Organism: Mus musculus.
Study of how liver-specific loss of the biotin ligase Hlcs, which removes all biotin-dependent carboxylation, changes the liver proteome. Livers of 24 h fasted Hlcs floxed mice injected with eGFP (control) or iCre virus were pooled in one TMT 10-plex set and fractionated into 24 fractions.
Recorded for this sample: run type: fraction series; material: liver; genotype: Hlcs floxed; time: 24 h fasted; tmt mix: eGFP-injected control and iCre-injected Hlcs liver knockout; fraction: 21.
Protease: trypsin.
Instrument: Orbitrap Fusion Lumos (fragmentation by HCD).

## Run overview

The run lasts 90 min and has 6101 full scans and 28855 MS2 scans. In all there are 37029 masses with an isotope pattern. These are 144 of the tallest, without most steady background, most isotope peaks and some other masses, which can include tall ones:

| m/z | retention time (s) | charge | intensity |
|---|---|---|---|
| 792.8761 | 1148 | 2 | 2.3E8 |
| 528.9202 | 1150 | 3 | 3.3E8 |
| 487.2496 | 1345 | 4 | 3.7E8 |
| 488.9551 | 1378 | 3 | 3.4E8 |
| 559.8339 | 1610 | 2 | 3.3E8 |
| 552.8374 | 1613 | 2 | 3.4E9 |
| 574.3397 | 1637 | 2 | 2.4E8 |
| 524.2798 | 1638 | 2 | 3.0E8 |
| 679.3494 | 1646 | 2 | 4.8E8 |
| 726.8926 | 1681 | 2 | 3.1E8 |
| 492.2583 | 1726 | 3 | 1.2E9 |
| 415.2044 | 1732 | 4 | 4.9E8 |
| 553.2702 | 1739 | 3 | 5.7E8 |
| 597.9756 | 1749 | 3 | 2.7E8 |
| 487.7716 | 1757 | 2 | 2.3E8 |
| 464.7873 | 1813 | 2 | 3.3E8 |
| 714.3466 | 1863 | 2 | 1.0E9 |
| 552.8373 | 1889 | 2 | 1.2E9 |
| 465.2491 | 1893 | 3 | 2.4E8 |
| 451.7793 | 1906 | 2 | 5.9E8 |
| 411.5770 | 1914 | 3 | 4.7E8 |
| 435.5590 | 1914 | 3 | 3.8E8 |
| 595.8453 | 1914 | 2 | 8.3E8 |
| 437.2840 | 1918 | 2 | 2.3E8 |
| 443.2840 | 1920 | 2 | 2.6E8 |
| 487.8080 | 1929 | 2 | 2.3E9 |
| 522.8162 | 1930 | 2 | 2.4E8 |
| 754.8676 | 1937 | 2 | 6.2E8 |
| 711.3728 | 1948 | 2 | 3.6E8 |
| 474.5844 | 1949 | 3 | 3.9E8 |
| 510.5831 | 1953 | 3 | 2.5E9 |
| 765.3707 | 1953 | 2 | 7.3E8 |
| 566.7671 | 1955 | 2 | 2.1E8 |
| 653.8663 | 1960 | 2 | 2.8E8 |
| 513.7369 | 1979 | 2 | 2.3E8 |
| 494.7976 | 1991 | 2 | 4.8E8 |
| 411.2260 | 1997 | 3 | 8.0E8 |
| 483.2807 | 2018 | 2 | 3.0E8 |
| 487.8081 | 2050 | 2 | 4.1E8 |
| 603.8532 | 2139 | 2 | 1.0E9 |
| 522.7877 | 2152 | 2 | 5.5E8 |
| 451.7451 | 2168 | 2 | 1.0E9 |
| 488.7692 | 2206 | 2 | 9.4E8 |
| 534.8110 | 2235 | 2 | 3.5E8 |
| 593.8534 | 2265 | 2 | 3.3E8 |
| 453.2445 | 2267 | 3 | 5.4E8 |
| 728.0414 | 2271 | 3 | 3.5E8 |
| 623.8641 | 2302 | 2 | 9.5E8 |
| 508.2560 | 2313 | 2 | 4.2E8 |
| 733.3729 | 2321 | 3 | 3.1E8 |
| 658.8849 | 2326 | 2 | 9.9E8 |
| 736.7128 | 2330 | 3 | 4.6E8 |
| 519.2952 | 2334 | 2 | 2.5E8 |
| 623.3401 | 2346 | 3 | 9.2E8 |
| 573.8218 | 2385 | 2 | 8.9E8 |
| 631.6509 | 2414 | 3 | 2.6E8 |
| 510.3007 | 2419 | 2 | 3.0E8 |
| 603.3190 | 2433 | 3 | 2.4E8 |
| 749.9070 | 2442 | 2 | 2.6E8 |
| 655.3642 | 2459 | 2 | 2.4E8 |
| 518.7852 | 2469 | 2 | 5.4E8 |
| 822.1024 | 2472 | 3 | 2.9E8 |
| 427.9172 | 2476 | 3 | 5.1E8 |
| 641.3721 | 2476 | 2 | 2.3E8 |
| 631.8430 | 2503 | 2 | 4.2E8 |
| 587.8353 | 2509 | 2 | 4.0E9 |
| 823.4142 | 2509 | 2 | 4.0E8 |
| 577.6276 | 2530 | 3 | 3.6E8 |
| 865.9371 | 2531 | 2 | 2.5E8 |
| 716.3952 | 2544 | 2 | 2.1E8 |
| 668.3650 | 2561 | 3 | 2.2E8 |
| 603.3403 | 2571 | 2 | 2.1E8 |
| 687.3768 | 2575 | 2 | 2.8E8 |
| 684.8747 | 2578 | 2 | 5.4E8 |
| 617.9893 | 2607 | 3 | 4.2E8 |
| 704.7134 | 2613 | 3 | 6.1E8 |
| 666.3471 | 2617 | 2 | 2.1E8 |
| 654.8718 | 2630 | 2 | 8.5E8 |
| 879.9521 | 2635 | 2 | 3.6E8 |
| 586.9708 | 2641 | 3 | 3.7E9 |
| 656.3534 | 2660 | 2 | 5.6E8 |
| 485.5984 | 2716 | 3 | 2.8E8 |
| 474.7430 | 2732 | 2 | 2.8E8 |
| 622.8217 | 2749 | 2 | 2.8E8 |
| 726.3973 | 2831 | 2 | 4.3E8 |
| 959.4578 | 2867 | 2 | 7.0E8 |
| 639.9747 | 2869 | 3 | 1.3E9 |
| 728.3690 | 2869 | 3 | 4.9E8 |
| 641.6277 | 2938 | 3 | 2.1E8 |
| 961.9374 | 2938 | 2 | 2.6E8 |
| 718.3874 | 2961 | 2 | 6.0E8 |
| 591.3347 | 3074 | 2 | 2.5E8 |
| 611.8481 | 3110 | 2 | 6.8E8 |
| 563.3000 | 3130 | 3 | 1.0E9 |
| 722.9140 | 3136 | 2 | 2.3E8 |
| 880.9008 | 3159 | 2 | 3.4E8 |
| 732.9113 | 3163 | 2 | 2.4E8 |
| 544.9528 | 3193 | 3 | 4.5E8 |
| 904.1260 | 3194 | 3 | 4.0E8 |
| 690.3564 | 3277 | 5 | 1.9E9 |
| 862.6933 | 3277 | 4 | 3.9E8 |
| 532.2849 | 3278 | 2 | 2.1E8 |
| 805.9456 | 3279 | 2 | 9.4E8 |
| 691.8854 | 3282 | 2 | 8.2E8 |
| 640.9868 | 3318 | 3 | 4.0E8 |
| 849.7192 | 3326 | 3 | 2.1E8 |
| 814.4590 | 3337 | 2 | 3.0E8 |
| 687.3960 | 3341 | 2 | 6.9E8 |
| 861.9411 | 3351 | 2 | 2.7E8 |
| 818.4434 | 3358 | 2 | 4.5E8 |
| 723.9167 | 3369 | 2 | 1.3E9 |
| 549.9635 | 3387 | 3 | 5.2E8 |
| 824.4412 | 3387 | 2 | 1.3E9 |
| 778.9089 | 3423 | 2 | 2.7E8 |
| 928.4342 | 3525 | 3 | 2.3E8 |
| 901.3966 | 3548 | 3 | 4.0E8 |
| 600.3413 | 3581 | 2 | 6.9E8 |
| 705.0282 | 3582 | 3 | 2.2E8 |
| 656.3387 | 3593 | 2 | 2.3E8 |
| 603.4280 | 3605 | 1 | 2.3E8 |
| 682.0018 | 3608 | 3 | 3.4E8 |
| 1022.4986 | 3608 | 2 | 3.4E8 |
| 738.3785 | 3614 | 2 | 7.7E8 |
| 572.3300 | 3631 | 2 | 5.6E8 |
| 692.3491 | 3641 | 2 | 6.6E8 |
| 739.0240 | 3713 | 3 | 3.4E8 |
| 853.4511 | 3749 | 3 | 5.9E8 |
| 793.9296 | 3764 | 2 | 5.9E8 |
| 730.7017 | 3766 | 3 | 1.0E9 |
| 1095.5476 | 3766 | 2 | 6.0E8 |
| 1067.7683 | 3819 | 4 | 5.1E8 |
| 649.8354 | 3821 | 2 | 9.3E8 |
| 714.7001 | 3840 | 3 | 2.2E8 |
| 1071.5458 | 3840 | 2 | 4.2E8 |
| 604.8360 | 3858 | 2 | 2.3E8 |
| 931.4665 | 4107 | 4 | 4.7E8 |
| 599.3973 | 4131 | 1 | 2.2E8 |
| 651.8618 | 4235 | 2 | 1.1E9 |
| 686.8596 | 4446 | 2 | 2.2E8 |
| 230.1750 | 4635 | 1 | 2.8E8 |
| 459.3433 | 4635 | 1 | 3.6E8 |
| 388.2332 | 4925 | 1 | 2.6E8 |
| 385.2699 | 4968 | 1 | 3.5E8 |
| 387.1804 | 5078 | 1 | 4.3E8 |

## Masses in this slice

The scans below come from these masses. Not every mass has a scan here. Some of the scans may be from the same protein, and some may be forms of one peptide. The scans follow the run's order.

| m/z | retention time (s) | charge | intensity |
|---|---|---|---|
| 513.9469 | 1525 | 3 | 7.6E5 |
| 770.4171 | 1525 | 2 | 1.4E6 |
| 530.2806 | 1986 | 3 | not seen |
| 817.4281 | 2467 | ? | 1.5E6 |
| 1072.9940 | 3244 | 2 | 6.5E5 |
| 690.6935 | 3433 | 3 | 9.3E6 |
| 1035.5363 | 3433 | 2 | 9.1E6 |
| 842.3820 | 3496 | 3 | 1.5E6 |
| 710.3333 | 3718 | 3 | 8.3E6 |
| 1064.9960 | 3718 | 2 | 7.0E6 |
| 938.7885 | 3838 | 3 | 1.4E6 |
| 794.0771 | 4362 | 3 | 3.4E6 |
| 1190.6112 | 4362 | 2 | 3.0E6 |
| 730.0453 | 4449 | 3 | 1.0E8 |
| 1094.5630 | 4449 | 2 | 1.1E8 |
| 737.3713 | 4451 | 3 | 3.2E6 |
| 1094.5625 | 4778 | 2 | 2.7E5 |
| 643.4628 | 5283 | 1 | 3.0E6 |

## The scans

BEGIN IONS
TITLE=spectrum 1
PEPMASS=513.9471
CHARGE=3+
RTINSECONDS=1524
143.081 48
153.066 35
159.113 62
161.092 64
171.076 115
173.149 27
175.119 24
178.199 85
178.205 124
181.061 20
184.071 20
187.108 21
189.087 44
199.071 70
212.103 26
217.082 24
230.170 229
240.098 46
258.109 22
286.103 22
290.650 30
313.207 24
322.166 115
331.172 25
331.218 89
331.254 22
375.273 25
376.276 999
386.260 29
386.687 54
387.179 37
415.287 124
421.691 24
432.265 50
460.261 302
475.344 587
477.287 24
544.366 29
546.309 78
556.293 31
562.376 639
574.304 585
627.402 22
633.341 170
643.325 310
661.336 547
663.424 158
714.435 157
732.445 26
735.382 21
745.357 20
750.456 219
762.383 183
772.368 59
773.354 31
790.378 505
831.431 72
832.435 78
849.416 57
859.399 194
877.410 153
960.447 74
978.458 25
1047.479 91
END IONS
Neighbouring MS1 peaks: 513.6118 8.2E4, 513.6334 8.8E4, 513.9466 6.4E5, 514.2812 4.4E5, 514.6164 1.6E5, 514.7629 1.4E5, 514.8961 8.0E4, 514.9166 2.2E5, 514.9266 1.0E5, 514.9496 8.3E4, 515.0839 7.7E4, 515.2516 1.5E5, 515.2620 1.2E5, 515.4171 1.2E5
First choice: (tmt)-TENSESTSVK(tmt), very high
From: Thymocyte nuclear protein 1 (Thyn1, Q91YJ3)
Assignments: 159.113 -> int SV-CO, 161.092 -> int ST-CO, 171.076 -> int ST-H2O, 187.108 -> int SV, 189.087 -> int ST, 199.071 -> int SE-H2O, 217.082 -> int SE, 230.170 -> cleaved tag, 331.218 -> b_1, 376.276 -> y_1, 432.265 -> a_2, 460.261 -> b_2, 475.344 -> y_2, 544.366 -> y_3-H2O, 546.309 -> a_3, 556.293 -> b_3-H2O, 562.376 -> y_3, 574.304 -> b_3, 633.341 -> a_4, 643.325 -> b_4-H2O, 661.336 -> b_4, 663.424 -> y_4, 732.445 -> y_5-H2O, 750.456 -> y_5, 762.383 -> a_5, 772.368 -> b_5-H2O, 773.354 -> b_5-NH3, 790.378 -> b_5, 849.416 -> a_6, 859.399 -> b_6-H2O, 877.410 -> b_6, 960.447 -> b_7-H2O, 978.458 -> b_7, 1047.479 -> b_8-H2O

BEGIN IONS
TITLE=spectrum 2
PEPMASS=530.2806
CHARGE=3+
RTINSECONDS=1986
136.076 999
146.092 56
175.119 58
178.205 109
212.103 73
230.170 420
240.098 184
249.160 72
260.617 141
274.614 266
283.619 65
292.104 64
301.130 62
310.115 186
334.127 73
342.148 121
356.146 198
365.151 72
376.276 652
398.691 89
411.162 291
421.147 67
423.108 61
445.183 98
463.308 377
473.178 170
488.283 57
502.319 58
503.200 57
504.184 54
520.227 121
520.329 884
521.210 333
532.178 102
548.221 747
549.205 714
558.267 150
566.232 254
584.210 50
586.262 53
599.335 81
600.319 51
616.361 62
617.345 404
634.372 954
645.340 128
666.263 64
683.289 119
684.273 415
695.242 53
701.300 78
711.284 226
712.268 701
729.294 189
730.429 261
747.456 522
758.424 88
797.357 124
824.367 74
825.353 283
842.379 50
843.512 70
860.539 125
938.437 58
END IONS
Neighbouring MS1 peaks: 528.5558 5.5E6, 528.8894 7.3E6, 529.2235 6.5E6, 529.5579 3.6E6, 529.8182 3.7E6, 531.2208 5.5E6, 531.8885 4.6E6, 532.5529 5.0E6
First choice: QQGDHYILNGSK(tmt), very high
From: Isobutyryl-CoA dehydrogenase, mitochondrial (Acad8, Q9D7B6)
Assignments: 136.076 -> Y immonium, 230.170 -> cleaved tag, 240.098 -> b_2-NH3, 274.614 -> b_5-H2O^2, 283.619 -> b_5^2, 301.130 -> int HY, 310.115 -> int GDH, 356.146 -> b_6-H2O^2, 365.151 -> b_6^2, 376.276 -> y_1, 411.162 -> b_4-H2O, 463.308 -> y_2, 473.178 -> int GDHY, 502.319 -> y_3-H2O, 520.329 -> y_3, 548.221 -> b_5-H2O, 549.205 -> b_5-NH3, 566.232 -> b_5, 616.361 -> y_4-H2O, 617.345 -> y_4-NH3, 634.372 -> y_4, 701.300 -> a_6, 711.284 -> b_6-H2O, 712.268 -> b_6-NH3, 729.294 -> b_6, 730.429 -> y_5-NH3, 747.456 -> y_5, 824.367 -> b_7-H2O, 825.353 -> b_7-NH3, 842.379 -> b_7, 843.512 -> y_6-NH3, 860.539 -> y_6, 938.437 -> b_8-NH3

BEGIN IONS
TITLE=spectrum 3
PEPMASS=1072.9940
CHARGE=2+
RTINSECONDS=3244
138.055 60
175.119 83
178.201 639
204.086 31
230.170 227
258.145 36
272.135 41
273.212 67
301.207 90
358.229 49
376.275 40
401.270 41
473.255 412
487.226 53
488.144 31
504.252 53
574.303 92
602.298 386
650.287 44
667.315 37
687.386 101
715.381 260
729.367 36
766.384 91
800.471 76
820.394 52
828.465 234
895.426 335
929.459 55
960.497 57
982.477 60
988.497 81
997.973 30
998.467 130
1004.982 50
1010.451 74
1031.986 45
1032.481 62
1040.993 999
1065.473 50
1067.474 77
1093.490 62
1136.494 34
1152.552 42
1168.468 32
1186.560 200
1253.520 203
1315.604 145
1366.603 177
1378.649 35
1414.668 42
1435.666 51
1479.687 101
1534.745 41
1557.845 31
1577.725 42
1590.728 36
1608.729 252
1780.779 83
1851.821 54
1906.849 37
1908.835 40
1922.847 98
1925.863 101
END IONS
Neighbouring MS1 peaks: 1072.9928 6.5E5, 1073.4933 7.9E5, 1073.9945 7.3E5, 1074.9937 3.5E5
First choice: (tmt)-AGDEIIC(cam)M(ox)DEVYGGTNR, very high
From: Cystathionine gamma-lyase (Cth, Q8VCN5)
Assignments: 175.119 -> y_1, 230.170 -> cleaved tag, 272.135 -> y_2-NH3, 273.212 -> a_1, 301.207 -> b_1, 358.229 -> b_2, 473.255 -> b_3, 487.226 -> y_5-NH3, 504.252 -> y_5, 574.303 -> a_4, 602.298 -> b_4, 650.287 -> y_6-NH3, 667.315 -> y_6, 687.386 -> a_5, 715.381 -> b_5, 766.384 -> y_7, 800.471 -> a_6, 828.465 -> b_6, 895.426 -> y_8, 960.497 -> a_7, 988.497 -> b_7, 1010.451 -> y_9, 1040.993 -> p-CH4SO^2, 1093.490 -> y_10-CH4SO, 1186.560 -> b_9-CH4SO, 1253.520 -> y_11-CH4SO, 1315.604 -> b_10-CH4SO, 1366.603 -> y_12-CH4SO, 1414.668 -> b_11-CH4SO, 1479.687 -> y_13-CH4SO, 1577.725 -> b_12-CH4SO, 1608.729 -> y_14-CH4SO, 1780.779 -> y_16-CH4SO

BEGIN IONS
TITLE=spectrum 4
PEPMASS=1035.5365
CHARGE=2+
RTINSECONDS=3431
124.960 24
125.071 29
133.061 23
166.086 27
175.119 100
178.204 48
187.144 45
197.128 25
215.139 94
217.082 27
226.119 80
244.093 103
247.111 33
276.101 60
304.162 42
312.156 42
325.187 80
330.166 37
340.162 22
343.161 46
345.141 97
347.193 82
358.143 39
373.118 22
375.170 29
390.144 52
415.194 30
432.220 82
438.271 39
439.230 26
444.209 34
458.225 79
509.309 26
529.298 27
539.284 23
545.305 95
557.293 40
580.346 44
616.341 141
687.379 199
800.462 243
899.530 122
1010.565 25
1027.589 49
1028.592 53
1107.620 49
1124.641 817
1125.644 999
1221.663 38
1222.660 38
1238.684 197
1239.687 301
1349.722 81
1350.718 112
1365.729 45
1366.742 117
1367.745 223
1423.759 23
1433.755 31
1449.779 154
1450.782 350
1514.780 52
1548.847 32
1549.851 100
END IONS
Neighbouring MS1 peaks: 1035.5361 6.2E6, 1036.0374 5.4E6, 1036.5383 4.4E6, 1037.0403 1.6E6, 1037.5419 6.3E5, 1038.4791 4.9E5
First choice: LTDQVM(ox)QNPQVLAALQER, very high
From: Nucleosome assembly protein 1-like 4 (Nap1l4, Q78ZA7)
Assignments: 175.119 -> y_1, 187.144 -> a_2, 197.128 -> b_2-H2O, 215.139 -> b_2, 217.082 -> int TD, 226.119 -> int PQ, 244.093 -> int DQ, 247.111 -> int VM(ox), 276.101 -> int M(ox)Q, 304.162 -> y_2, 312.156 -> b_3-H2O, 325.187 -> int PQV, 330.166 -> b_3, 340.162 -> int QNP, 343.161 -> int DQV, 345.141 -> int TDQ, 375.170 -> int QVM(ox), 390.144 -> int M(ox)QN, 415.194 -> y_3-NH3, 432.220 -> y_3, 438.271 -> int PQVL, 439.230 -> int NPQV, 444.209 -> int TDQV, 458.225 -> b_4, 509.309 -> int PQVLA, 529.298 -> a_5, 539.284 -> b_5-H2O, 545.305 -> y_4, 557.293 -> b_5, 580.346 -> int PQVLAA, 616.341 -> y_5, 687.379 -> y_6, 800.462 -> y_7, 899.530 -> y_8, 1010.565 -> y_9-NH3, 1027.589 -> y_9, 1028.592 -> y_9 isotope, 1107.620 -> y_10-NH3, 1124.641 -> y_10, 1125.644 -> y_10 isotope, 1221.663 -> y_11-NH3, 1222.660 -> y_11-NH3 isotope, 1238.684 -> y_11, 1239.687 -> y_11 isotope, 1349.722 -> y_12-NH3, 1350.718 -> y_12-NH3 isotope, 1366.742 -> y_12, 1449.779 -> y_13-CH4SO, 1548.847 -> y_14-CH4SO

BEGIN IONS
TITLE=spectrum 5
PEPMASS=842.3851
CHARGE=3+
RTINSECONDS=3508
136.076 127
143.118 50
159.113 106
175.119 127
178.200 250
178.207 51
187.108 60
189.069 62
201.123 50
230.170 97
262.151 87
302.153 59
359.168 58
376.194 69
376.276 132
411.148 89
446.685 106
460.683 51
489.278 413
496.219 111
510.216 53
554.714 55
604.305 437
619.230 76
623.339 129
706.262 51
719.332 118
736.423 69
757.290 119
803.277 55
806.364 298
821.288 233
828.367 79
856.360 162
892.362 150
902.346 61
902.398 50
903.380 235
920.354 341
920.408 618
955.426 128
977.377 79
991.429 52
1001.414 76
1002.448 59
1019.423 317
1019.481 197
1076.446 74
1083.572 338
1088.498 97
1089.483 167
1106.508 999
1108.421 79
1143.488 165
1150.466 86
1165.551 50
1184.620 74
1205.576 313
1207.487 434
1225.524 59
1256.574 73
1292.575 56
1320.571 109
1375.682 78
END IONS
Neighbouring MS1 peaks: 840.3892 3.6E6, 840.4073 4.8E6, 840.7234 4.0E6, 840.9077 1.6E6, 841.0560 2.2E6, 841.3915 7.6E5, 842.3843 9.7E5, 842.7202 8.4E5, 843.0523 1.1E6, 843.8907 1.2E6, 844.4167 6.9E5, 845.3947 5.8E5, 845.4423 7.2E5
First choice: YM(ox)NGHSDVVMGLVSVNSDDLNSR, high; else YMNGH(ox)SDVVMGLVSVNSDDLNSR, very low
Localization is not certain.
From: Cystathionine gamma-lyase (Cth, Q8VCN5)
Assignments, taking the likeliest candidate: 136.076 -> Y immonium, 159.113 -> int VS-CO, 175.119 -> y_1, 187.108 -> int VS, 189.069 -> int MG, 262.151 -> y_2, 302.153 -> int MGL, 359.168 -> y_3-NH3, 376.194 -> y_3, 411.148 -> b_7^2, 460.683 -> b_8^2, 489.278 -> y_4, 510.216 -> b_9^2, 604.305 -> y_5, 619.230 -> b_5, 706.262 -> b_6, 719.332 -> y_6, 757.290 -> b_7-CH4SO, 803.277 -> b_7-H2O, 806.364 -> y_7, 821.288 -> b_7, 856.360 -> b_8-CH4SO, 892.362 -> a_8, 902.346 -> b_8-H2O, 902.398 -> y_8-H2O, 903.380 -> y_8-NH3, 920.354 -> b_8, 920.408 -> y_8, 955.426 -> b_9-CH4SO, 991.429 -> a_9, 1001.414 -> b_9-H2O, 1002.448 -> y_9-NH3, 1019.423 -> b_9, 1019.481 -> y_9, 1088.498 -> y_10-H2O, 1089.483 -> y_10-NH3, 1106.508 -> y_10, 1143.488 -> b_11-CH4SO, 1150.466 -> b_10, 1205.576 -> y_11, 1207.487 -> b_11, 1256.574 -> b_12-CH4SO, 1292.575 -> a_12, 1320.571 -> b_12, 1375.682 -> y_13

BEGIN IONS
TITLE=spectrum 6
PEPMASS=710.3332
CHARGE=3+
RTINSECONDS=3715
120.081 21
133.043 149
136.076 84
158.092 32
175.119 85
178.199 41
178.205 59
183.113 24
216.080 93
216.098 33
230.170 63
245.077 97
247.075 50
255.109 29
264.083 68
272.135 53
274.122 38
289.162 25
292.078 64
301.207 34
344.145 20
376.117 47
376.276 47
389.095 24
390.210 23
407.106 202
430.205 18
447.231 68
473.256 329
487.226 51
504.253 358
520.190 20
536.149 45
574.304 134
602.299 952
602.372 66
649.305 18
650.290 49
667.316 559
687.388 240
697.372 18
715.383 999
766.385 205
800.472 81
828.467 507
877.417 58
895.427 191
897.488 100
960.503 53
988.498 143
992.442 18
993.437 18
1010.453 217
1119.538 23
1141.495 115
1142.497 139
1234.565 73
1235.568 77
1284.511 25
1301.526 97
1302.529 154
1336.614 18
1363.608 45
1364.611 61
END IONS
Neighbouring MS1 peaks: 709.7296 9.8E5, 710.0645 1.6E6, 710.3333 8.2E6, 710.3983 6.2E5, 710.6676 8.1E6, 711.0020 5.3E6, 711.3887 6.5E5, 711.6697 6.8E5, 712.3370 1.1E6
Compared with scan 3, this peptide measures about 16.00 Da lighter. The peaks in common include that scan's b_6, b_7, y_1, y_5, y_6, y_7, y_8 and y_9.
First choice: (tmt)-AGDEIIC(cam)MDEVYGGTNR, very high
From: Cystathionine gamma-lyase (Cth, Q8VCN5)
Assignments: 133.043 -> C(cam) immonium, 136.076 -> Y immonium, 158.092 -> y_1-NH3, 175.119 -> y_1, 216.098 -> int TN, 230.170 -> cleaved tag, 245.077 -> int DE, 247.075 -> int MD, 264.083 -> int C(cam)M-CO, 272.135 -> y_2-NH3, 274.122 -> int IC(cam), 289.162 -> y_2, 292.078 -> int C(cam)M, 301.207 -> b_1, 344.145 -> int DEV, 376.117 -> int MDE, 390.210 -> y_3, 407.106 -> int C(cam)MD, 430.205 -> y_4-NH3, 447.231 -> y_4, 473.256 -> b_3, 487.226 -> y_5-NH3, 504.253 -> y_5, 520.190 -> int IC(cam)MD, 536.149 -> int C(cam)MDE, 574.304 -> a_4, 602.299 -> b_4, 649.305 -> y_6-H2O, 650.290 -> y_6-NH3, 667.316 -> y_6, 687.388 -> a_5, 697.372 -> b_5-H2O, 715.383 -> b_5, 766.385 -> y_7, 800.472 -> a_6, 828.467 -> b_6, 877.417 -> y_8-H2O, 895.427 -> y_8, 960.503 -> a_7, 988.498 -> b_7, 992.442 -> y_9-H2O, 993.437 -> y_9-NH3, 1010.453 -> y_9, 1119.538 -> b_8, 1141.495 -> y_10, 1142.497 -> y_10 isotope, 1234.565 -> b_9, 1235.568 -> b_9 isotope, 1301.526 -> y_11, 1302.529 -> y_11 isotope, 1363.608 -> b_10, 1364.611 -> b_10 isotope

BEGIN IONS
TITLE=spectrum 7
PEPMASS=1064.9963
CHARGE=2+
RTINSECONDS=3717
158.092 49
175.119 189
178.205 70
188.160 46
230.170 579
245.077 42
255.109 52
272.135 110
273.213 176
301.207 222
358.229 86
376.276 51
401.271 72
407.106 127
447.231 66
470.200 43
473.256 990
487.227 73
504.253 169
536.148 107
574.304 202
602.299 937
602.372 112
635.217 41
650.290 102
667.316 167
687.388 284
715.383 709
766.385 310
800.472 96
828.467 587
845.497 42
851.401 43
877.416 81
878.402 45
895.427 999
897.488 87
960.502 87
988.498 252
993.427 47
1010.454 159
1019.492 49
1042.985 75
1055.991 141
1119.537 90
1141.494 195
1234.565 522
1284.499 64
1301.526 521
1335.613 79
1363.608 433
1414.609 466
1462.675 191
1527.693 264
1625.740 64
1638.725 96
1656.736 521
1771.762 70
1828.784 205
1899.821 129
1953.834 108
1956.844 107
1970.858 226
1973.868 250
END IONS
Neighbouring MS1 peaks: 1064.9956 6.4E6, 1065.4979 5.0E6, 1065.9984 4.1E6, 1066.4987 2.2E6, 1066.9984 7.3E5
Same neutral mass as scan 6, in a different charge state and at about the same time. Shared peaks include that scan's y_4, y_5, y_6, y_7, y_8, y_9, y_10 and y_11.
First choice: (tmt)-AGDEIIC(cam)MDEVYGGTNR, very high
From: Cystathionine gamma-lyase (Cth, Q8VCN5)
Assignments: 158.092 -> y_1-NH3, 175.119 -> y_1, 230.170 -> cleaved tag, 245.077 -> int DE, 272.135 -> y_2-NH3, 273.213 -> a_1, 301.207 -> b_1, 358.229 -> b_2, 407.106 -> int C(cam)MD, 447.231 -> y_4, 473.256 -> b_3, 487.227 -> y_5-NH3, 504.253 -> y_5, 536.148 -> int C(cam)MDE, 574.304 -> a_4, 602.299 -> b_4, 650.290 -> y_6-NH3, 667.316 -> y_6, 687.388 -> a_5, 715.383 -> b_5, 766.385 -> y_7, 800.472 -> a_6, 828.467 -> b_6, 877.416 -> y_8-H2O, 878.402 -> y_8-NH3, 895.427 -> y_8, 960.502 -> a_7, 988.498 -> b_7, 993.427 -> y_9-NH3, 1010.454 -> y_9, 1055.991 -> p-H2O^2, 1119.537 -> b_8, 1141.494 -> y_10, 1234.565 -> b_9, 1284.499 -> y_11-NH3, 1301.526 -> y_11, 1335.613 -> a_10, 1363.608 -> b_10, 1414.609 -> y_12, 1462.675 -> b_11, 1527.693 -> y_13, 1625.740 -> b_12, 1638.725 -> y_14-H2O, 1656.736 -> y_14, 1771.762 -> y_15, 1828.784 -> y_16

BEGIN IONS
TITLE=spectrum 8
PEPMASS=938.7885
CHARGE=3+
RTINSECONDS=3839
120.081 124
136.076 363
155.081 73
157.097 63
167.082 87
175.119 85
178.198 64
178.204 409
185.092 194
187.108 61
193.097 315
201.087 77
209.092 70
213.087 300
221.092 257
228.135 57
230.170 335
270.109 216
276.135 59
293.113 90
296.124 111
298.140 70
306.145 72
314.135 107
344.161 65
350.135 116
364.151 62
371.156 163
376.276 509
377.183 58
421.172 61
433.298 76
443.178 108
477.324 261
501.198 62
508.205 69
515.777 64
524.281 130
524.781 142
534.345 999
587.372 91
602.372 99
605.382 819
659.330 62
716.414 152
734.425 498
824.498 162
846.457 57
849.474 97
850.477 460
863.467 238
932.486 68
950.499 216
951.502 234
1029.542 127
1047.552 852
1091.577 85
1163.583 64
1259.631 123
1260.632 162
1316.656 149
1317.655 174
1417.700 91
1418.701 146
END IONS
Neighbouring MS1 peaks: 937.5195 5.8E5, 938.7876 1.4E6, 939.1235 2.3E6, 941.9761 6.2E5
First choice: GYEASVDSLTFGAVTGPDPSEEAGTK(tmt), very high
From: Protein-glutamine gamma-glutamyltransferase 2 (Tgm2, P21981)
Assignments: 120.081 -> F immonium, 136.076 -> Y immonium, 155.081 -> int GP, 157.097 -> int PS-CO, 167.082 -> int PS-H2O, 185.092 -> int PS, 187.108 -> int SV, 193.097 -> a_2, 201.087 -> int EA, 213.087 -> int PD, 221.092 -> b_2, 228.135 -> int GAV, 230.170 -> cleaved tag, 270.109 -> int GPD, 276.135 -> int FGA, 293.113 -> int YE, 296.124 -> int PSE-H2O, 306.145 -> int TFG, 314.135 -> int PSE, 350.135 -> b_3, 364.151 -> int YEA, 371.156 -> int TGPD, 376.276 -> y_1, 377.183 -> int TFGA, 421.172 -> b_4, 443.178 -> int PSEE, 477.324 -> y_2, 508.205 -> b_5, 524.281 -> y_8^2, 524.781 -> y_8^2 isotope, 534.345 -> y_3, 587.372 -> y_4-H2O, 605.382 -> y_4, 716.414 -> y_5-H2O, 734.425 -> y_5, 863.467 -> y_6, 932.486 -> y_7-H2O, 950.499 -> y_7, 951.502 -> y_7 isotope, 1029.542 -> y_8-H2O, 1047.552 -> y_8, 1259.631 -> y_10, 1260.632 -> y_10 isotope, 1316.656 -> y_11, 1317.655 -> y_11 isotope, 1417.700 -> y_12, 1418.701 -> y_12 isotope

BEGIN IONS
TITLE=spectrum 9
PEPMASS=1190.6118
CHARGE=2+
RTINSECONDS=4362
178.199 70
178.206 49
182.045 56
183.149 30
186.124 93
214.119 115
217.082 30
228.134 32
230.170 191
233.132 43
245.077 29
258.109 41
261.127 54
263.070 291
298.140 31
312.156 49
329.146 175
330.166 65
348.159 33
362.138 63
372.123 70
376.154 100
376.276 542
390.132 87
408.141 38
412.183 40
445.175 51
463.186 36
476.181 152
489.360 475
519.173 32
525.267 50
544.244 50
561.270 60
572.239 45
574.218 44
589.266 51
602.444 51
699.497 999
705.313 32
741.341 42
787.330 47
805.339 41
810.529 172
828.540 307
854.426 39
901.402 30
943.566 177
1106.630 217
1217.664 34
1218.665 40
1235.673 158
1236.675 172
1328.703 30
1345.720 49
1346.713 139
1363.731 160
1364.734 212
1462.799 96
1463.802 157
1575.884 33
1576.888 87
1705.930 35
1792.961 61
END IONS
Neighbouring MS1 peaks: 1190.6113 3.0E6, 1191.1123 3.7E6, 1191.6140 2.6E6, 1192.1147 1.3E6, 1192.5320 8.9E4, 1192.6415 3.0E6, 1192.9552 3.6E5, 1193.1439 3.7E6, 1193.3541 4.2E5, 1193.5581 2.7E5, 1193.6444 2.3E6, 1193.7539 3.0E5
First choice: NVDM(ox)LSELVQEYDEPILK(tmt), very high
From: Nucleosome assembly protein 1-like 4 (Nap1l4, Q78ZA7)
Assignments: 186.124 -> a_2, 214.119 -> b_2, 217.082 -> int SE, 228.134 -> int VQ, 230.170 -> cleaved tag, 233.132 -> int M(ox)L-CO, 245.077 -> int DE, 258.109 -> int QE, 261.127 -> int M(ox)L, 263.070 -> int DM(ox), 312.156 -> int LSE-H2O, 329.146 -> b_3, 330.166 -> int LSE, 348.159 -> int M(ox)LS, 362.138 -> int VDM(ox), 376.154 -> int DM(ox)L, 376.276 -> y_1, 390.132 -> int EYD-H2O, 408.141 -> int EYD, 412.183 -> b_4-CH4SO, 463.186 -> int DM(ox)LS, 476.181 -> b_4, 489.360 -> y_2, 525.267 -> b_5-CH4SO, 561.270 -> a_5, 572.239 -> b_5-NH3, 589.266 -> b_5, 602.444 -> y_3, 699.497 -> y_4, 741.341 -> b_7-CH4SO, 787.330 -> b_7-H2O, 805.339 -> b_7, 810.529 -> y_5-H2O, 828.540 -> y_5, 854.426 -> b_8-CH4SO, 901.402 -> b_8-NH3, 943.566 -> y_6, 1106.630 -> y_7, 1217.664 -> y_8-H2O, 1218.665 -> y_8-H2O isotope, 1235.673 -> y_8, 1236.675 -> y_8 isotope, 1345.720 -> y_9-H2O, 1346.713 -> y_9-NH3, 1363.731 -> y_9, 1364.734 -> y_9 isotope, 1462.799 -> y_10, 1463.802 -> y_10 isotope, 1575.884 -> y_11

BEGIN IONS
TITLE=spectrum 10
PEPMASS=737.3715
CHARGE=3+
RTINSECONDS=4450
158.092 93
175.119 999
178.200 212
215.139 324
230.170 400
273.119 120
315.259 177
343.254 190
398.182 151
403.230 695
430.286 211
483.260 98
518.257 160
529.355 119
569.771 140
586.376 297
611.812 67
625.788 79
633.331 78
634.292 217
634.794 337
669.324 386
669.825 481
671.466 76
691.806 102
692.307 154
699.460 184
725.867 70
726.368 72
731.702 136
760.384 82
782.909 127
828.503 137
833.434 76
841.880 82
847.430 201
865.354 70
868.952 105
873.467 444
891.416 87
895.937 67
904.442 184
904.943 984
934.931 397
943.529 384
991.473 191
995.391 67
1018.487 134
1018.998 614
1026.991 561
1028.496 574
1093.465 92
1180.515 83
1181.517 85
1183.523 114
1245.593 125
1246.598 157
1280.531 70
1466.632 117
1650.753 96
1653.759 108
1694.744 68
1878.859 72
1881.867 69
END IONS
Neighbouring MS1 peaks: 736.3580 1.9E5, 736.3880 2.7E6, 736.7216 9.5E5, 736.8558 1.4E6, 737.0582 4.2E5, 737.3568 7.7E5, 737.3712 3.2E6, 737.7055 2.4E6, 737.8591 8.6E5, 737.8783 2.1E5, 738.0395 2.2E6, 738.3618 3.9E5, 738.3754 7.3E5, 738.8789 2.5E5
First choice: (tmt)-LSVGLEDEQDLLEDLDR with a sodium ion in place of a proton (+21.982 Da); the site is not settled, high
From: Cystathionine gamma-lyase (Cth, Q8VCN5)
Assignments: 158.092 -> y_1-NH3, 175.119 -> y_1, 230.170 -> cleaved tag, 273.119 -> y_2-NH3, 315.259 -> a_1, 343.254 -> b_1, 403.230 -> y_3, 430.286 -> b_2, 518.257 -> y_4, 529.355 -> b_3, 586.376 -> b_4, 634.292 -> y_10^2, 634.794 -> y_10^2 isotope, 671.466 -> a_5, 691.806 -> y_11^2, 692.307 -> y_11^2 isotope, 699.460 -> b_5, 731.702 -> p-NH3^3, 760.384 -> y_6, 828.503 -> b_6, 873.467 -> y_7, 943.529 -> b_7

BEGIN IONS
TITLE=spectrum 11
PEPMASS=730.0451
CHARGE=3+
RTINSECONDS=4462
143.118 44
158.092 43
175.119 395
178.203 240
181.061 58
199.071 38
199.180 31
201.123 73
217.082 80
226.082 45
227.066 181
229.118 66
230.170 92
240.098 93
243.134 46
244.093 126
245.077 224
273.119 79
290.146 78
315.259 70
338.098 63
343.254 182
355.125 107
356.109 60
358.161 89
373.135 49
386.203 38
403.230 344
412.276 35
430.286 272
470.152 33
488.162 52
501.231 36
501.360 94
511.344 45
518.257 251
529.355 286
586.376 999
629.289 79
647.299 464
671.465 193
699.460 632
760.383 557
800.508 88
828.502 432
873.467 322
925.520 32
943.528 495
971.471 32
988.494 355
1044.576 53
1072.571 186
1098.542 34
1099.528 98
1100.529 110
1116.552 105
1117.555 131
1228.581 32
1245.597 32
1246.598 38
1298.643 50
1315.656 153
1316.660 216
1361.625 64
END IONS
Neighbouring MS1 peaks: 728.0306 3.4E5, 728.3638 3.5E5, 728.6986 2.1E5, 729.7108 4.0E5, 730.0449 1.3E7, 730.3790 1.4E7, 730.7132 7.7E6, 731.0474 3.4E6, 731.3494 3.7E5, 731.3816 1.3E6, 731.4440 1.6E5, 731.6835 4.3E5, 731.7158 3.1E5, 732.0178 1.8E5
Relative to scan 10, this peptide measures about 21.98 Da lighter. The peaks in common include scan 10's b_5, b_6, b_7, y_1, y_3, y_4, y_6 and y_7.
First choice: (tmt)-LSVGLEDEQDLLEDLDR, very high
From: Cystathionine gamma-lyase (Cth, Q8VCN5)
Assignments: 158.092 -> y_1-NH3, 175.119 -> y_1, 201.123 -> int DL-CO, 217.082 -> int ED-CO, 227.066 -> int ED-H2O, 229.118 -> int DL, 230.170 -> cleaved tag, 243.134 -> int LE, 244.093 -> int QD, 245.077 -> int ED, 273.119 -> y_2-NH3, 290.146 -> y_2, 315.259 -> a_1, 343.254 -> b_1, 355.125 -> int DEQ-H2O, 358.161 -> int LED, 373.135 -> int DEQ, 386.203 -> y_3-NH3, 403.230 -> y_3, 412.276 -> b_2-H2O, 430.286 -> b_2, 488.162 -> int DEQD, 501.231 -> y_4-NH3, 501.360 -> a_3, 511.344 -> b_3-H2O, 518.257 -> y_4, 529.355 -> b_3, 586.376 -> b_4, 629.289 -> y_5-H2O, 647.299 -> y_5, 671.465 -> a_5, 699.460 -> b_5, 760.383 -> y_6, 800.508 -> a_6, 828.502 -> b_6, 873.467 -> y_7, 925.520 -> b_7-H2O, 943.528 -> b_7, 971.471 -> y_8-NH3, 988.494 -> y_8, 1044.576 -> a_8, 1072.571 -> b_8, 1098.542 -> y_9-H2O, 1099.528 -> y_9-NH3, 1100.529 -> y_9-NH3 isotope, 1116.552 -> y_9, 1117.555 -> y_9 isotope, 1245.597 -> y_10, 1246.598 -> y_10 isotope, 1315.656 -> b_10, 1316.660 -> b_10 isotope

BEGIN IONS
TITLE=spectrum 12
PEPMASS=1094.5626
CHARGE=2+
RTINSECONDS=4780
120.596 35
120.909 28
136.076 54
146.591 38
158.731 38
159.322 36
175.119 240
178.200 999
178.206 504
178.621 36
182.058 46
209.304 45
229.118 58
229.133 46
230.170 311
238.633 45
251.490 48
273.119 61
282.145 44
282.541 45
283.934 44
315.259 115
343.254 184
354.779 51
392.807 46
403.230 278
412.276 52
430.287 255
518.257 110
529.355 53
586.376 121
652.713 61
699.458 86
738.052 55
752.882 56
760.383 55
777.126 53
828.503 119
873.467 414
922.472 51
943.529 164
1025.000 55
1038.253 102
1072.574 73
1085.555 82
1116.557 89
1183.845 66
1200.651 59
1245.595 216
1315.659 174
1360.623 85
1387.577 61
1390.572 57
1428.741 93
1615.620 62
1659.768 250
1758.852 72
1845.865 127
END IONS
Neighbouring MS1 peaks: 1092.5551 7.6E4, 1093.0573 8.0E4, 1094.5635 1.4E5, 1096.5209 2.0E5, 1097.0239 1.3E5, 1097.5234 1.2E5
The same neutral mass as scan 11, in a different charge state, but 5 min later. Shared peaks include that scan's b_10, y_1, y_3, y_4, y_6, y_7, y_9 and y_10.
First choice: (tmt)-LSVGLEDEQDLLEDLDR, very high
From: Cystathionine gamma-lyase (Cth, Q8VCN5)
Assignments: 175.119 -> y_1, 229.118 -> int DL, 230.170 -> cleaved tag, 273.119 -> y_2-NH3, 315.259 -> a_1, 343.254 -> b_1, 403.230 -> y_3, 412.276 -> b_2-H2O, 430.287 -> b_2, 518.257 -> y_4, 529.355 -> b_3, 586.376 -> b_4, 699.458 -> b_5, 760.383 -> y_6, 828.503 -> b_6, 873.467 -> y_7, 943.529 -> b_7, 1072.574 -> b_8, 1085.555 -> p-H2O^2, 1116.557 -> y_9, 1245.595 -> y_10, 1315.659 -> b_10, 1360.623 -> y_11, 1428.741 -> b_11, 1659.768 -> y_14, 1758.852 -> y_15, 1845.865 -> y_16

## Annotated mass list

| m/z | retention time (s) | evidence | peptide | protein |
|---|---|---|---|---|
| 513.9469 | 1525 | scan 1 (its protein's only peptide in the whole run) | (tmt)-TENSESTSVK(tmt) | Thyn1 (rests on one peptide) |
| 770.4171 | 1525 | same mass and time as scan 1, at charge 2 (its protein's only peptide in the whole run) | (tmt)-TENSESTSVK(tmt) | Thyn1 (rests on one peptide) |
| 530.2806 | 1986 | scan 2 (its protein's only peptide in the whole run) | QQGDHYILNGSK(tmt) | Acad8 (rests on one peptide) |
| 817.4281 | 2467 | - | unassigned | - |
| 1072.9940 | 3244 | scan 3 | (tmt)-AGDEIIC(cam)M(ox)DEVYGGTNR | Cth |
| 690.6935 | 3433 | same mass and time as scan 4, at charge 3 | LTDQVM(ox)QNPQVLAALQER | Nap1l4 |
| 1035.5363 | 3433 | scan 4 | LTDQVM(ox)QNPQVLAALQER | Nap1l4 |
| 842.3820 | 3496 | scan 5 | YM(ox)NGHSDVVMGLVSVNSDDLNSR (site uncertain) | Cth |
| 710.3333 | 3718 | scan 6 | (tmt)-AGDEIIC(cam)MDEVYGGTNR | Cth |
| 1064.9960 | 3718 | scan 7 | (tmt)-AGDEIIC(cam)MDEVYGGTNR | Cth |
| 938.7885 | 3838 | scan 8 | GYEASVDSLTFGAVTGPDPSEEAGTK(tmt) | Tgm2 |
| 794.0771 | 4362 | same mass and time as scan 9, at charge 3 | NVDM(ox)LSELVQEYDEPILK(tmt) | Nap1l4 |
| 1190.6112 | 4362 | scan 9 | NVDM(ox)LSELVQEYDEPILK(tmt) | Nap1l4 |
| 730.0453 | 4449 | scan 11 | (tmt)-LSVGLEDEQDLLEDLDR | Cth |
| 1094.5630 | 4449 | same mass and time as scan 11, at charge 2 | (tmt)-LSVGLEDEQDLLEDLDR | Cth |
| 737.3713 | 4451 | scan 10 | (tmt)-LSVGLEDEQDLLEDLDR plus a sodium ion in place of a proton (+21.982 Da), site not determined | Cth |
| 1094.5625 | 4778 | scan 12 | (tmt)-LSVGLEDEQDLLEDLDR | Cth |
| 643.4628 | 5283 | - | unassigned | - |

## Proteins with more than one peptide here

- Scans 3, 5, 6, 7, 10, 11 and 12: 3 peptides of Cystathionine gamma-lyase (Cth, Q8VCN5). These scans cover residues 102-118, 212-234 and 375-391 of its 398 residues.
- Scans 4 and 9: 2 peptides of Nucleosome assembly protein 1-like 4 (Nap1l4, Q78ZA7). These scans cover residues 27-44 and 169-186 of its 375 residues.